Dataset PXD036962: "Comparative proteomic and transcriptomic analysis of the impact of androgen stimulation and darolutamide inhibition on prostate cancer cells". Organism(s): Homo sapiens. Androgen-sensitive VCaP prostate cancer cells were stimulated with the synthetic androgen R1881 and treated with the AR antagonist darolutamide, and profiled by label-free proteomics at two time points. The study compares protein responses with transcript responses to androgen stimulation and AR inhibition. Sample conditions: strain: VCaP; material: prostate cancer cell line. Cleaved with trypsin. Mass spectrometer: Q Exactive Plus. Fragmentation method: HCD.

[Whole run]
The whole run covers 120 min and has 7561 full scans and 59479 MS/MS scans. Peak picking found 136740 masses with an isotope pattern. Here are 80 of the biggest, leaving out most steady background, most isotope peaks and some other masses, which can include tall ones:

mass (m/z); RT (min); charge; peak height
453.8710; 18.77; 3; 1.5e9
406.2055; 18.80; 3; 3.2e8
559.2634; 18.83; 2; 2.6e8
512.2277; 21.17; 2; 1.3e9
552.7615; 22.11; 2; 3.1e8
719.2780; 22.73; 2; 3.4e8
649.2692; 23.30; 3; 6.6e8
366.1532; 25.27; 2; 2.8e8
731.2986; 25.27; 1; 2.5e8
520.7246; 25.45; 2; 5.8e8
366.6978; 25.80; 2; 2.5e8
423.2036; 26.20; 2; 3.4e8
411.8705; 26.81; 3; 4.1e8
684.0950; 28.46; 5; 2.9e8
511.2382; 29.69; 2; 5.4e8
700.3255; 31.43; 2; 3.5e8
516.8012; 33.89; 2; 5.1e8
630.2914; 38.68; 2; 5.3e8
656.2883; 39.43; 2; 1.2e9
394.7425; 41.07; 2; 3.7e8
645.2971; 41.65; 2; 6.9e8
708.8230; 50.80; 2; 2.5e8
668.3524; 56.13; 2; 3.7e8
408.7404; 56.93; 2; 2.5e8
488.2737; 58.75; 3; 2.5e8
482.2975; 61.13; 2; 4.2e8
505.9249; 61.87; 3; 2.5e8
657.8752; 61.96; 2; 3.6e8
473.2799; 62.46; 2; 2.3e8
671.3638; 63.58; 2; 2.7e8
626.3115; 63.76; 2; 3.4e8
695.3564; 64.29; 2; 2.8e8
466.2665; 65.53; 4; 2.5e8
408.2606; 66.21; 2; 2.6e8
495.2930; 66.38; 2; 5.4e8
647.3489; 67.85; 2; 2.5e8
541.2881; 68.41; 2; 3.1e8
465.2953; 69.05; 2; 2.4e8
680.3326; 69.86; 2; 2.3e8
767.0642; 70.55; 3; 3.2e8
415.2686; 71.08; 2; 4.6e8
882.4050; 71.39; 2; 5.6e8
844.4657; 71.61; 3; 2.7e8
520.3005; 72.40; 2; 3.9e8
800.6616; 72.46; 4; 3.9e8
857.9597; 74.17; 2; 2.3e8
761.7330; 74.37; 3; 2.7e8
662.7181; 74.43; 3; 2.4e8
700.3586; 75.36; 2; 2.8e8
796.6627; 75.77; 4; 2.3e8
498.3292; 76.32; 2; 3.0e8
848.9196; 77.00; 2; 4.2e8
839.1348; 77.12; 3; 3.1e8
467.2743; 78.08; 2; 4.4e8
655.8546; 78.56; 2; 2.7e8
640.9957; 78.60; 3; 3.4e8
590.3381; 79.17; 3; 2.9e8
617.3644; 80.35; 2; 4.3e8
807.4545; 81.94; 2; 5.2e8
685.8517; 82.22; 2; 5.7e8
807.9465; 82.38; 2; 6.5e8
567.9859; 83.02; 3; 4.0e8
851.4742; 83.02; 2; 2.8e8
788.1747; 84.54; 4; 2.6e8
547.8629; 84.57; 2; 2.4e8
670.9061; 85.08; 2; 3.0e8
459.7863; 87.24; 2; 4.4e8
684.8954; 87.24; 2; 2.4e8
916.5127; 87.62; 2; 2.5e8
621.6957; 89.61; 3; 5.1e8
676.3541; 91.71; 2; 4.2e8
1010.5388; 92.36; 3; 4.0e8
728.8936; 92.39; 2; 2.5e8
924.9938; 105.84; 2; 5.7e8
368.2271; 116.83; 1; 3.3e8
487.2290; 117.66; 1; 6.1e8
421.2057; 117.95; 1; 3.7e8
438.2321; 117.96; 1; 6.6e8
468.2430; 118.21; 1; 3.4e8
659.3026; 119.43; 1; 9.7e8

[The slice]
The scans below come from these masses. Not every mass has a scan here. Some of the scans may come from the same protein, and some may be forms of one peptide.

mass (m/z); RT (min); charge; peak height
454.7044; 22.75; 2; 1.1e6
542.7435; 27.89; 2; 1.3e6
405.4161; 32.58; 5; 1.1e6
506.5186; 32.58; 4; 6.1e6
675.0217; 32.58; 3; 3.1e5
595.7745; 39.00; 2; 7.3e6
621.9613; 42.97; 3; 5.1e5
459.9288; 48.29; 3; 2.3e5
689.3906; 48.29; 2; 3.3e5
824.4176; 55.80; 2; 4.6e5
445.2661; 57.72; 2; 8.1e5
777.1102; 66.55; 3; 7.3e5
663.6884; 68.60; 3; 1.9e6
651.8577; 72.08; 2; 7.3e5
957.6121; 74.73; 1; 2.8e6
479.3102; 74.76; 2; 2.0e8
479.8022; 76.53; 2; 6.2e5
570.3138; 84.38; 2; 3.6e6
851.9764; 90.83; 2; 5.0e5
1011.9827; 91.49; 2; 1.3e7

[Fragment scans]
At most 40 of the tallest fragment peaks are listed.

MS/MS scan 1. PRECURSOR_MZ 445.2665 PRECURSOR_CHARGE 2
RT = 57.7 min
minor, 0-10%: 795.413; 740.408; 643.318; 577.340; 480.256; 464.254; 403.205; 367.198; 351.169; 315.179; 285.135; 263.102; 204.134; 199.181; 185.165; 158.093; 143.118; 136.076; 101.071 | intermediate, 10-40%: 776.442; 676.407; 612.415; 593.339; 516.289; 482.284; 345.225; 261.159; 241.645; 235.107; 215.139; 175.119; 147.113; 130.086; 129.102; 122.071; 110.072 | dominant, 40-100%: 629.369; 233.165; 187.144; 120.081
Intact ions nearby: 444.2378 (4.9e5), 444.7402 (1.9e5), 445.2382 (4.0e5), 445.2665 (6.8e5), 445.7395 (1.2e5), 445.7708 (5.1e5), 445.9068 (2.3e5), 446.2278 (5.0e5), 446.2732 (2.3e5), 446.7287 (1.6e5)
Annotated peaks: 175.119 [y1 +R] | 516.289 [y5] | 629.369 [y6 +I] | 776.442 [y7 +F] | 261.159 [b2 +LF] | 158.093 [y1-NH3] | 233.165 [a2] | 120.081 [F immonium]
Top candidate: LFIGGLNR
P(correct): 0.95
Further peaks fit a co-eluting peptide: TLVLLM(+15.99)GK [z=2] - 147.113 [y1] | 204.134 [y2] | 215.139 [b2] | 351.169 [y3] | 464.254 [y4] | 577.340 [y5] | 676.407 [y6]

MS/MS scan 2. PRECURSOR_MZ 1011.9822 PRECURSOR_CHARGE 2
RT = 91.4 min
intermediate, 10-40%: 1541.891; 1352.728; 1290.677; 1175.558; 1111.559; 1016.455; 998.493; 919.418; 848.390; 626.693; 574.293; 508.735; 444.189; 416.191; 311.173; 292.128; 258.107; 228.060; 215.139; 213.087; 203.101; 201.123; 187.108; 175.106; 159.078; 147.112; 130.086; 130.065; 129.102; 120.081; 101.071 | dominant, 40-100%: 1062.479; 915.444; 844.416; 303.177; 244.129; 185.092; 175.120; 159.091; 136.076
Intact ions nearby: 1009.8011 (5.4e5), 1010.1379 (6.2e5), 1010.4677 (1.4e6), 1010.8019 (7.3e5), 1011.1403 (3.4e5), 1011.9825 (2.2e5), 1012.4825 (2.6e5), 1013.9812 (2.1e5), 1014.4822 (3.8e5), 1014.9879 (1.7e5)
Annotated peaks: 175.120 [y1 +R] | 303.177 [y2 +Q] | 844.416 [y7] | 915.444 [y8 +A] | 1062.479 [y9 +M(+15.99)] | 1175.558 [y10 +L] | 258.107 [b3 +DAA] | 444.189 [b4 +W] | 848.390 [b7 +YQL] | 998.493 [y9-CH4SO] | 159.078 [a2] | 416.191 [a4] | 201.123 [int LS] | 292.128 [int YQ] | 101.071 [Q immonium] | 136.076 [Y immonium] | 159.091 [W immonium]
Top candidate: DAAWYQLLM(+15.99)APLSEDQR
P(correct): 0.99

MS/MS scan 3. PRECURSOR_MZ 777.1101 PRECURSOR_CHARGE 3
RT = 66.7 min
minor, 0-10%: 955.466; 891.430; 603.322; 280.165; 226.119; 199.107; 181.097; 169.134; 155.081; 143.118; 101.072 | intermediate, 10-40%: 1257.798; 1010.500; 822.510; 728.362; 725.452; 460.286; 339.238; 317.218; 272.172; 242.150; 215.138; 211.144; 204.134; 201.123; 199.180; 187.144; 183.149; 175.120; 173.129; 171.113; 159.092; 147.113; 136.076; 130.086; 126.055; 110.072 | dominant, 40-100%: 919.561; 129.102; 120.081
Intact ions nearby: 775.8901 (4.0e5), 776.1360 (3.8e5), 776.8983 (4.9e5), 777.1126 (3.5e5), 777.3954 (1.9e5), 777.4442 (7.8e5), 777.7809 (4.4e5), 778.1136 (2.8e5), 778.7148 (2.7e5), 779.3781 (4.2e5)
Annotated peaks: 147.113 [y1 +K] | 204.134 [y2 +G] | 317.218 [y3 +L] | 725.452 [y7] | 822.510 [y8 +P] | 919.561 [y9 +P] | 460.286 [y9²⁺] | 1257.798 [y12 +PLK] | 171.113 [b2 +IG] | 129.102 [y1-H2O] | 130.086 [y1-NH3] | 201.123 [y4-NH3²⁺] | 143.118 [a2] | 339.238 [int PLK]
Top candidate: IGSNNSTTPTVPLKPPPPLTLGK
P(correct): 0.90

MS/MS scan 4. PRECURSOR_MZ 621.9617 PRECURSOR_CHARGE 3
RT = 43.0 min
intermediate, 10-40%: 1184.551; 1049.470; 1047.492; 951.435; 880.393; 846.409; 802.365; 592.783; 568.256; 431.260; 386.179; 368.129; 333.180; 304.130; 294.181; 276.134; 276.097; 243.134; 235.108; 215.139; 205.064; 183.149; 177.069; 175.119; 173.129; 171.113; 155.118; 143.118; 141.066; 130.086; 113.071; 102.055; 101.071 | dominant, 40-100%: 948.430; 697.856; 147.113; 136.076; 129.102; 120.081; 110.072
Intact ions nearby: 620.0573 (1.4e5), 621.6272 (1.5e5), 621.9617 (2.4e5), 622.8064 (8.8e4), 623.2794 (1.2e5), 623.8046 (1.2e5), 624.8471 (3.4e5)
Annotated peaks: 147.113 [y1 +K] | 431.260 [y4 +GNI] | 948.430 [y8] | 1047.492 [y9 +V] | 1184.551 [y10 +H] | 592.783 [y10²⁺] | 697.856 [y12²⁺ +PL] | 205.064 [b2 +M(+15.99)G] | 368.129 [b3 +Y] | 129.102 [y1-H2O] | 130.086 [y1-NH3] | 141.066 [b2-CH4SO] | 304.130 [b3-CH4SO] | 177.069 [a2] | 110.072 [H immonium] | 136.076 [Y immonium]
Top candidate: M(+15.99)GYTPLHVGC(+57.02)HYGNIK via the M+1 peak
P(correct): 0.99

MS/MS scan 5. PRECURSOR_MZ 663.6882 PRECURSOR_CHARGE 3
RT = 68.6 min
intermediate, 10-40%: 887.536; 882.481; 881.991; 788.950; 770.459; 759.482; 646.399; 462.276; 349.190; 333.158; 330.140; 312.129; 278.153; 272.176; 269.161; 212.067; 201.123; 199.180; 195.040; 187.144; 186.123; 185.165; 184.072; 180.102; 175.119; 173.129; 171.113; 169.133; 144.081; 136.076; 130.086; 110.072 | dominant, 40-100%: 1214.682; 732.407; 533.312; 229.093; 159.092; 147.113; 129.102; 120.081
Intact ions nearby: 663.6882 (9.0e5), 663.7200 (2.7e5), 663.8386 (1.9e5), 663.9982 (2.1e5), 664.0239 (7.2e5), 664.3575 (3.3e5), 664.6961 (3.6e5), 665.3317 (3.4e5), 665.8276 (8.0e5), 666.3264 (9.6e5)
Annotated peaks: 147.113 [y1 +K] | 278.153 [y2 +M] | 349.190 [y3 +A] | 462.276 [y4 +L] | 533.312 [y5 +A] | 646.399 [y6 +I] | 759.482 [y7 +L] | 887.536 [y9 +GA] | 1214.682 [y12 +PTE] | 229.093 [b2 +NN] | 330.140 [b3 +T] | 129.102 [y1-H2O] | 130.086 [y1-NH3] | 212.067 [b2-NH3] | 312.129 [b3-H2O] | 333.158 [int M(+15.99)GK]
Top candidate: NNTLM(+15.99)GKPTEGALIALAMK
P(correct): 0.99

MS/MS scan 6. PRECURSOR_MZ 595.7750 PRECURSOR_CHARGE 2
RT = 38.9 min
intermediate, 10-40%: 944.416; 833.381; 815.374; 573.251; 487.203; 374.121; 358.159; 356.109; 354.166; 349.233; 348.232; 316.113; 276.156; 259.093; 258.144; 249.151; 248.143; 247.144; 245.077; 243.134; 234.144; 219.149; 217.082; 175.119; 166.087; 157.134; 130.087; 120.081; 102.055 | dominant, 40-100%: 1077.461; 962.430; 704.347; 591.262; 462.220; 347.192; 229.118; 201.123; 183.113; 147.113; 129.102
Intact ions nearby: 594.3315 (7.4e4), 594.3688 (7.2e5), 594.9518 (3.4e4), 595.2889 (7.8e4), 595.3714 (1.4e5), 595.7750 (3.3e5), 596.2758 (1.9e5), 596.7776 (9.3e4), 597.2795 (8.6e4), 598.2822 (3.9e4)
Annotated peaks: 147.113 [y1 +K] | 276.156 [y2 +E] | 347.192 [y3 +A] | 462.220 [y4 +D] | 591.262 [y5 +E] | 704.347 [y6 +L] | 833.381 [y7 +E] | 962.430 [y8 +E] | 1077.461 [y9 +D] | 229.118 [b2 +LD] | 358.159 [b3 +E] | 487.203 [b4 +E] | 129.102 [y1-H2O] | 130.087 [y1-NH3] | 258.144 [y2-H2O] | 573.251 [y5-H2O] | 815.374 [y7-H2O] | 944.416 [y8-H2O] | 201.123 [a2] | 217.082 [int DE-CO] | 243.134 [int EL] | 245.077 [int DE] | 259.093 [int EE] | 316.113 [int EDA] | 356.109 [int DEE-H2O] | 374.121 [int DEE] | 102.055 [E immonium]
Top candidate: LDEELEDAEK
P(correct): 0.99

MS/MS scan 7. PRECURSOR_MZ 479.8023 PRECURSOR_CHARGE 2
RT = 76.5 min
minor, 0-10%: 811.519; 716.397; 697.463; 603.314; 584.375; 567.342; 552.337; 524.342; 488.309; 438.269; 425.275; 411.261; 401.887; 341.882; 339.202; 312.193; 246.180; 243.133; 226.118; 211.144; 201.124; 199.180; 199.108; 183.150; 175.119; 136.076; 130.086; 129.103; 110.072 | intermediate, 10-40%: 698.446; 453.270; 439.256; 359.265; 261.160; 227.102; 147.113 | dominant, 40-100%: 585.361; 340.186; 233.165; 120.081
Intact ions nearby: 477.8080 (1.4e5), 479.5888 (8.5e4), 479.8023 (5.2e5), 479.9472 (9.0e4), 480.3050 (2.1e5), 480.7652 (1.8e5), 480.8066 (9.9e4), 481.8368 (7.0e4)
Annotated peaks: 147.113 [y1 +K] | 246.180 [y2 +V] | 359.265 [y3 +I] | 488.309 [y4 +Q(+0.98)] | 585.361 [y5 +P] | 698.446 [y6 +I] | 261.160 [b2 +FI] | 129.103 [y1-H2O] | 130.086 [y1-NH3] | 233.165 [a2] | 183.150 [int IP-CO] | 199.108 [int PQ(+0.98)-CO] | 211.144 [int IP] | 227.102 [int PQ(+0.98)] | 243.133 [int Q(+0.98)I] | 340.186 [int IPQ(+0.98)] | 439.256 [int PQ(+0.98)IV] | 453.270 [int IIPQ(+0.98)] | 120.081 [F immonium]
Top candidate: FIIPQ(+0.98)IVK
P(correct): 0.99

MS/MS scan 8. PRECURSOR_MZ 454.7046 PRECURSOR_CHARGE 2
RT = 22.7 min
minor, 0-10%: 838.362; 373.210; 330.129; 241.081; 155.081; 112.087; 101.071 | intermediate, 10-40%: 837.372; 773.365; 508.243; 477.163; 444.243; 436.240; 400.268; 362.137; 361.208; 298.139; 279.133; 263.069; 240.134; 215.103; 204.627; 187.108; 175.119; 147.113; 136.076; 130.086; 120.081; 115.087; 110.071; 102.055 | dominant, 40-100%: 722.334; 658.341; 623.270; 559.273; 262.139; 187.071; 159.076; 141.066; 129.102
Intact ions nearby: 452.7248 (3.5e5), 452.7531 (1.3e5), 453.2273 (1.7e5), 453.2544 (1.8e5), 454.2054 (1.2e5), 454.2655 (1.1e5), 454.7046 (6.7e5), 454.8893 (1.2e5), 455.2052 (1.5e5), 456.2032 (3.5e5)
Annotated peaks: 147.113 [y1 +K] | 262.139 [y2 +D] | 361.208 [y3 +V] | 508.243 [y4 +M(+15.99)] | 623.270 [y5 +D] | 722.334 [y6 +V] | 837.372 [y7 +D] | 187.071 [b2 +AD] | 129.102 [y1-H2O] | 130.086 [y1-NH3] | 444.243 [y4-CH4SO] | 559.273 [y5-CH4SO] | 658.341 [y6-CH4SO] | 773.365 [y7-CH4SO] | 159.076 [a2] | 330.129 [int DVD] | 362.137 [int VDM(+15.99)] | 477.163 [int DVDM(+15.99)]
Top candidate: ADVDM(+15.99)VDK
P(correct): 0.99

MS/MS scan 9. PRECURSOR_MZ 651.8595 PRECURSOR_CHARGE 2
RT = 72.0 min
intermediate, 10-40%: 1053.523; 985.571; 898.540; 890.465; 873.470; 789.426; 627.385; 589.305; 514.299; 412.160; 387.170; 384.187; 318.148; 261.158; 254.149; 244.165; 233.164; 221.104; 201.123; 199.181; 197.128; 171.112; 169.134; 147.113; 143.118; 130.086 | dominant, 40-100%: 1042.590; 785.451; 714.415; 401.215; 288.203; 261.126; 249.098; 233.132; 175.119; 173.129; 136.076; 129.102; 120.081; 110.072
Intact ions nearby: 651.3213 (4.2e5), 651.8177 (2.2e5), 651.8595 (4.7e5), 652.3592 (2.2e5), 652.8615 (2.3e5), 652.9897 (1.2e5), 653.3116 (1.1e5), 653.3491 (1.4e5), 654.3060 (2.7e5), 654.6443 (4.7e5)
Annotated peaks: 175.119 [y1 +R] | 401.215 [y3 +PE] | 514.299 [y4 +I] | 627.385 [y5 +I] | 714.415 [y6 +S] | 785.451 [y7 +A] | 898.540 [y8 +L] | 985.571 [y9 +S] | 1042.590 [y10 +G] | 261.126 [b2 +M(+15.99)L] | 318.148 [b3 +G] | 589.305 [b6 +SLA] | 789.426 [b8 +SI] | 384.187 [y3-NH3] | 197.128 [b2-CH4SO] | 254.149 [b3-CH4SO] | 387.170 [b4-H2O] | 233.132 [a2] | 143.118 [int LG-CO] | 171.112 [int LG] | 173.129 [int SL-CO] | 201.123 [int SL]
Top candidate: M(+15.99)LGSLASIIPER
P(correct): 0.99

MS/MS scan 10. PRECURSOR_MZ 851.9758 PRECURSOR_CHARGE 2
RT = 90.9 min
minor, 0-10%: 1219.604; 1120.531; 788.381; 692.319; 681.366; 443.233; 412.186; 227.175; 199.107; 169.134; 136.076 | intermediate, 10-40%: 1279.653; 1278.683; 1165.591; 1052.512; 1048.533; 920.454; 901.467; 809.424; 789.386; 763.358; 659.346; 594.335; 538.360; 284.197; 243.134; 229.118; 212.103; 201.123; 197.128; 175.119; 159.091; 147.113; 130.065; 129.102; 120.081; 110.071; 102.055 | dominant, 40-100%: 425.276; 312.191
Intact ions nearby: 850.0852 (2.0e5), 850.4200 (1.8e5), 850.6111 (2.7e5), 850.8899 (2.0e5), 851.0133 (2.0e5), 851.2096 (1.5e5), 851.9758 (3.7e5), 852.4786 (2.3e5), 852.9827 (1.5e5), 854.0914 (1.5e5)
Annotated peaks: 147.113 [y1 +K] | 594.335 [y6] | 681.366 [y7 +S] | 809.424 [y9 +GA] | 1052.512 [y11 +DQ] | 1165.591 [y12 +L] | 1278.683 [y13 +L] | 199.107 [b2 +(+27.99)-VA] | 312.191 [b3 +L] | 425.276 [b4 +L] | 538.360 [b5 +L] | 129.102 [y1-H2O] | 201.123 [y2-NH3] | 920.454 [y10-NH3] | 284.197 [a3] | 227.175 [int LL] | 229.118 [int LD] | 110.071 [H immonium]
Top candidate: (+27.99)-VALLLLDQGASPHAAAK
P(correct): 0.90

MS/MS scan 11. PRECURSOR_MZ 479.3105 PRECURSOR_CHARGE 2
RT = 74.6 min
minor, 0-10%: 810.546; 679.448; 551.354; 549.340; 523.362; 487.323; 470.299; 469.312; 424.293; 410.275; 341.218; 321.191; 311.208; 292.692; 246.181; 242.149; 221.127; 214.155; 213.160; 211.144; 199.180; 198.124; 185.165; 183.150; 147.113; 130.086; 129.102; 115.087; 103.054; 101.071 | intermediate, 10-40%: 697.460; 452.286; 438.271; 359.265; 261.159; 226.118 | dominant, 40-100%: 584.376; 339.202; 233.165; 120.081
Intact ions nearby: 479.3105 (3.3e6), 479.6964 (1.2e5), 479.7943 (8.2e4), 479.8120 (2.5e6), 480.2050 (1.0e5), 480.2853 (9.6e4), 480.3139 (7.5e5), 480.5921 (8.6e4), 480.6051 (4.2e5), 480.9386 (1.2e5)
Relative to scan 7, the neutral mass is about 0.98 Da lighter. The peaks in common include that scan's b2, y1, y2 and y3. Shifted by that mass: that scan's y4 to 487.323, y5 to 584.376, y6 to 697.460.
Annotated peaks: 147.113 [y1 +K] | 246.181 [y2 +V] | 359.265 [y3 +I] | 487.323 [y4 +Q] | 584.376 [y5 +P] | 292.692 [y5²⁺] | 697.460 [y6 +I] | 810.546 [y7 +I] | 261.159 [b2 +FI] | 129.102 [y1-H2O] | 130.086 [y1-NH3] | 469.312 [y4-H2O] | 233.165 [a2] | 183.150 [int IP-CO] | 185.165 [int IV-CO] | 198.124 [int PQ-CO] | 211.144 [int IP] | 213.160 [int IV] | 214.155 [int QI-CO] | 226.118 [int PQ] | 242.149 [int QI] | 339.202 [int IPQ] | 341.218 [int QIV] | 438.271 [int PQIV] | 452.286 [int IIPQ] | 101.071 [Q immonium] | 120.081 [F immonium]
Top candidate: FIIPQIVK
P(correct): 0.99

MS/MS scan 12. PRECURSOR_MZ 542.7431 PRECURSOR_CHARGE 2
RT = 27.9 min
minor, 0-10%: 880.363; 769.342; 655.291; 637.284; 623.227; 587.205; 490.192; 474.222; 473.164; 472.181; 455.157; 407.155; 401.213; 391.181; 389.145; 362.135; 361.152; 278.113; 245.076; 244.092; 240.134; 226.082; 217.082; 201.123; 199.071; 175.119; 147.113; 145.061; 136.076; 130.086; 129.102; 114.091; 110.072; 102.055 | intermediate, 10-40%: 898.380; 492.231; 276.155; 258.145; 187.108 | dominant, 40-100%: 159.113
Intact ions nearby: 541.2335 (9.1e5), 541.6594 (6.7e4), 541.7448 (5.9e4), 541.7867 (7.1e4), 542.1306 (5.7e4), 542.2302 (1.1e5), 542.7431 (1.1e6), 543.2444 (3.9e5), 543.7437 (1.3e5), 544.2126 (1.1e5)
Annotated peaks: 147.113 [y1 +K] | 276.155 [y2 +E] | 391.181 [y3 +D] | 492.231 [y4 +T] | 655.291 [y5 +Y] | 769.342 [y6 +N] | 898.380 [y7 +E] | 187.108 [b2 +SV] | 129.102 [y1-H2O] | 130.086 [y1-NH3] | 258.145 [y2-H2O] | 474.222 [y4-H2O] | 637.284 [y5-H2O] | 880.363 [y7-H2O] | 159.113 [a2] | 199.071 [int TD-H2O] | 217.082 [int TD] | 226.082 [int EN-H2O] | 244.092 [int EN] | 245.076 [int DE] | 278.113 [int NY] | 389.145 [int ENY-H2O] | 407.155 [int ENY] | 102.055 [E immonium] | 136.076 [Y immonium]
Top candidate: SVENYTDEK
P(correct): 0.99

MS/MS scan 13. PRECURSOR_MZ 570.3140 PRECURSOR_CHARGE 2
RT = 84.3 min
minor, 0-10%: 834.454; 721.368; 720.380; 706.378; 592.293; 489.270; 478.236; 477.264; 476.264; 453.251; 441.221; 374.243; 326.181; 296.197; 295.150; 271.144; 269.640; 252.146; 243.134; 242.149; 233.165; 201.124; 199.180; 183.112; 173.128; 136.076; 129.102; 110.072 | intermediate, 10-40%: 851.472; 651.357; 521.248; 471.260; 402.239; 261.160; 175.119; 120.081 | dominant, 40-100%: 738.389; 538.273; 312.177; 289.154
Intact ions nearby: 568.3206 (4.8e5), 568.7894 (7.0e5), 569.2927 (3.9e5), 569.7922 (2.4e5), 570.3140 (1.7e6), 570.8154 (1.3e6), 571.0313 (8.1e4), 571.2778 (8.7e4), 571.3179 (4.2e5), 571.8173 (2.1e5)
Annotated peaks: 175.119 [y1 +R] | 312.177 [y2 +H] | 441.221 [y3 +E] | 538.273 [y4 +P] | 269.640 [y4²⁺] | 651.357 [y5 +L] | 326.181 [y5²⁺] | 738.389 [y6 +S] | 851.472 [y7 +L] | 289.154 [b2 +(+27.99)-FL] | 402.239 [b3 +L] | 489.270 [b4 +S] | 295.150 [y2-NH3] | 521.248 [y4-NH3] | 720.380 [y6-H2O] | 721.368 [y6-NH3] | 271.144 [b2-H2O] | 471.260 [b4-H2O] | 261.160 [a2] | 374.243 [a3] | 173.128 [int LS-CO] | 183.112 [int LS-H2O] | 201.124 [int LS] | 110.072 [H immonium] | 120.081 [F immonium]
Top candidate: (+27.99)-FLLSLPEHR
P(correct): 0.90

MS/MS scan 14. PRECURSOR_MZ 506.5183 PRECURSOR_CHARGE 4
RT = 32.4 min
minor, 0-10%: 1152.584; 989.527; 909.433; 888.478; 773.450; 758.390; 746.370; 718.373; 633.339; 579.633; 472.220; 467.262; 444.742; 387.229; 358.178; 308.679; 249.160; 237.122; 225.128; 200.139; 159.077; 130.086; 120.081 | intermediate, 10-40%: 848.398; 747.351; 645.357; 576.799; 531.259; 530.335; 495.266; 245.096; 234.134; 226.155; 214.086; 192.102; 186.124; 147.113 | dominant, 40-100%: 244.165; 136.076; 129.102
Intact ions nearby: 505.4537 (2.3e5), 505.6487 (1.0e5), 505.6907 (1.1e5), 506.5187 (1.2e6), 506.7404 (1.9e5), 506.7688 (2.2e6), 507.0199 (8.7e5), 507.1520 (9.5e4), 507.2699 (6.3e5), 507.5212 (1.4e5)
Annotated peaks: 147.113 [y1 +K] | 244.165 [y2 +P] | 645.357 [y6] | 773.450 [y7 +K] | 387.229 [y7²⁺] | 888.478 [y8 +D] | 444.742 [y8²⁺] | 989.527 [y9 +T] | 495.266 [y9²⁺] | 1152.584 [y10 +Y] | 576.799 [y10²⁺] | 633.339 [y11²⁺ +L] | 579.633 [y15³⁺] | 159.077 [b2 +TG] | 531.259 [b5 +KPM(+15.99)] | 758.390 [b7 +IN] | 129.102 [y1-H2O] | 130.086 [y1-NH3] | 226.155 [y2-H2O] | 467.262 [b5-CH4SO] | 186.124 [int GK] | 245.096 [int PM(+15.99)] | 358.178 [int PM(+15.99)I] | 472.220 [int PM(+15.99)IN] | 136.076 [Y immonium]
Top candidate: TGKPM(+15.99)INLYTDKDTGKPK
P(correct): 0.99

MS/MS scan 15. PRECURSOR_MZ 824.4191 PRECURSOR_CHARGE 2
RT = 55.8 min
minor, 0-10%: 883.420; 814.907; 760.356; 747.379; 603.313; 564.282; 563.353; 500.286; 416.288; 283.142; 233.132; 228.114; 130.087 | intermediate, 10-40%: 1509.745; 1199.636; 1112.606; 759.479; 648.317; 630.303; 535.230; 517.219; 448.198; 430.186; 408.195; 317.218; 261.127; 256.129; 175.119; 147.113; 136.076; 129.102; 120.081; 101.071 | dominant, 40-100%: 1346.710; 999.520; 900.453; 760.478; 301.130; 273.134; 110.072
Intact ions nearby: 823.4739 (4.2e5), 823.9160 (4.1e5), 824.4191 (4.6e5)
Annotated peaks: 175.119 [y1 +R] | 900.453 [y9] | 999.520 [y10 +V] | 1112.606 [y11 +I] | 1199.636 [y12 +S] | 1346.710 [y13 +F] | 301.130 [b2 +HY] | 448.198 [b3 +F] | 535.230 [b4 +S] | 648.317 [b5 +I] | 747.379 [b6 +V] | 883.420 [y9-NH3] | 430.186 [b3-H2O] | 517.219 [b4-H2O] | 630.303 [b5-H2O] | 273.134 [a2] | 814.907 [parent-H2O²⁺] | 110.072 [H immonium] | 120.081 [F immonium] | 136.076 [Y immonium]
Top candidate: HYFSIVPGNVSSSPR via the M+1 peak
P(correct): 0.99

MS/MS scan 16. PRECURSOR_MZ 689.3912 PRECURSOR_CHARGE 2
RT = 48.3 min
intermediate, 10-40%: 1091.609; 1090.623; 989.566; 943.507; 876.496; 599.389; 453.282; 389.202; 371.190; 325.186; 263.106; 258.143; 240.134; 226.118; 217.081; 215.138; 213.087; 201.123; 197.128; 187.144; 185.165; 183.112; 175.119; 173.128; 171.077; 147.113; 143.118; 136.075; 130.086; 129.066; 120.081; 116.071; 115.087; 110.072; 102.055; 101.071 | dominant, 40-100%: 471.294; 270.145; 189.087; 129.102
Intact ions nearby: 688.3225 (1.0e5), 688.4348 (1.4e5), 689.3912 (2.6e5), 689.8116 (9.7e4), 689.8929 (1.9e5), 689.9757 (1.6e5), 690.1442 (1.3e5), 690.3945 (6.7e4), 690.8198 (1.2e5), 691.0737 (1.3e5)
Annotated peaks: 147.113 [y1 +K] | 471.294 [y4 +PVQ] | 599.389 [y5 +K] | 876.496 [y7 +SW(+3.99)] | 989.566 [y8 +L] | 1090.623 [y9 +T] | 189.087 [b2 +ST] | 389.202 [b4 +VT] | 129.102 [y1-H2O] | 130.086 [y1-NH3] | 258.143 [y2-NH3] | 453.282 [y4-H2O] | 171.077 [b2-H2O] | 270.145 [b3-H2O] | 371.190 [b4-H2O] | 173.128 [int TV-CO] | 183.112 [int TV-H2O] | 187.144 [int TL-CO] | 197.128 [int PV] | 201.123 [int TV] | 215.138 [int TL] | 325.186 [int PVQ] | 101.071 [Q immonium]
Top candidate: STVTLSW(+3.99)KPVQK
P(correct): 0.90

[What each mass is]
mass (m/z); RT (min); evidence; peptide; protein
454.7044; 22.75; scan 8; ADVDM(+15.99)VDK; ANKFY1
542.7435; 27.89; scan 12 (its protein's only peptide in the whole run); SVENYTDEK; BICD1 (rests on one peptide)
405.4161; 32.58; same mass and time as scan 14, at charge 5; TGKPM(+15.99)INLYTDKDTGKPK; TAF15
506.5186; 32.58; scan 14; TGKPM(+15.99)INLYTDKDTGKPK; TAF15
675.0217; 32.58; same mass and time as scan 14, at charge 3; TGKPM(+15.99)INLYTDKDTGKPK; TAF15
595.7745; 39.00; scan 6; LDEELEDAEK; PSMD6
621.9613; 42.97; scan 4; M(+15.99)GYTPLHVGC(+57.02)HYGNIK via the M+1 peak; ANK3
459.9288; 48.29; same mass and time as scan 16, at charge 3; STVTLSW(+3.99)KPVQK; API5
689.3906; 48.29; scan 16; STVTLSW(+3.99)KPVQK; API5
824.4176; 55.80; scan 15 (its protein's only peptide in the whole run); HYFSIVPGNVSSSPR via the M+1 peak; INTS7 (rests on one peptide)
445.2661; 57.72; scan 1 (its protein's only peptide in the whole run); LFIGGLNR; RBMY1B (or a close relative) (rests on one peptide)
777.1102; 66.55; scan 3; IGSNNSTTPTVPLKPPPPLTLGK; INTS12
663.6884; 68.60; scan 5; NNTLM(+15.99)GKPTEGALIALAMK; ATP2C1
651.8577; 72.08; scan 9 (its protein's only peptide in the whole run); M(+15.99)LGSLASIIPER; INTS7 (rests on one peptide)
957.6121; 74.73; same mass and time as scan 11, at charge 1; FIIPQIVK; LDHB
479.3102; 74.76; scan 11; FIIPQIVK; LDHB
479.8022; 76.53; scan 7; FIIPQ(+0.98)IVK; LDHB
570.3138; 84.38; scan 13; (+27.99)-FLLSLPEHR; PSMD6
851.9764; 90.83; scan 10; (+27.99)-VALLLLDQGASPHAAAK; ANK3
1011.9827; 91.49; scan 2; DAAWYQLLM(+15.99)APLSEDQR; IPO8

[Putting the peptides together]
- Scans 4 and 10: 2 peptides of Ankyrin-3 (ANK3, Q12955). These scans cover residues 613-629 and 729-744 of its 4377 residues.
- Scans 6 and 13: 2 peptides of 26S proteasome non-ATPase regulatory subunit 6 (PSMD6, Q15008). These scans cover residues 24-32 and 84-93 of its 389 residues.
- Scans 9 and 15: 2 peptides of Integrator complex subunit 7 (INTS7, Q9NVH2). These scans cover residues 125-136 and 326-340 of its 962 residues.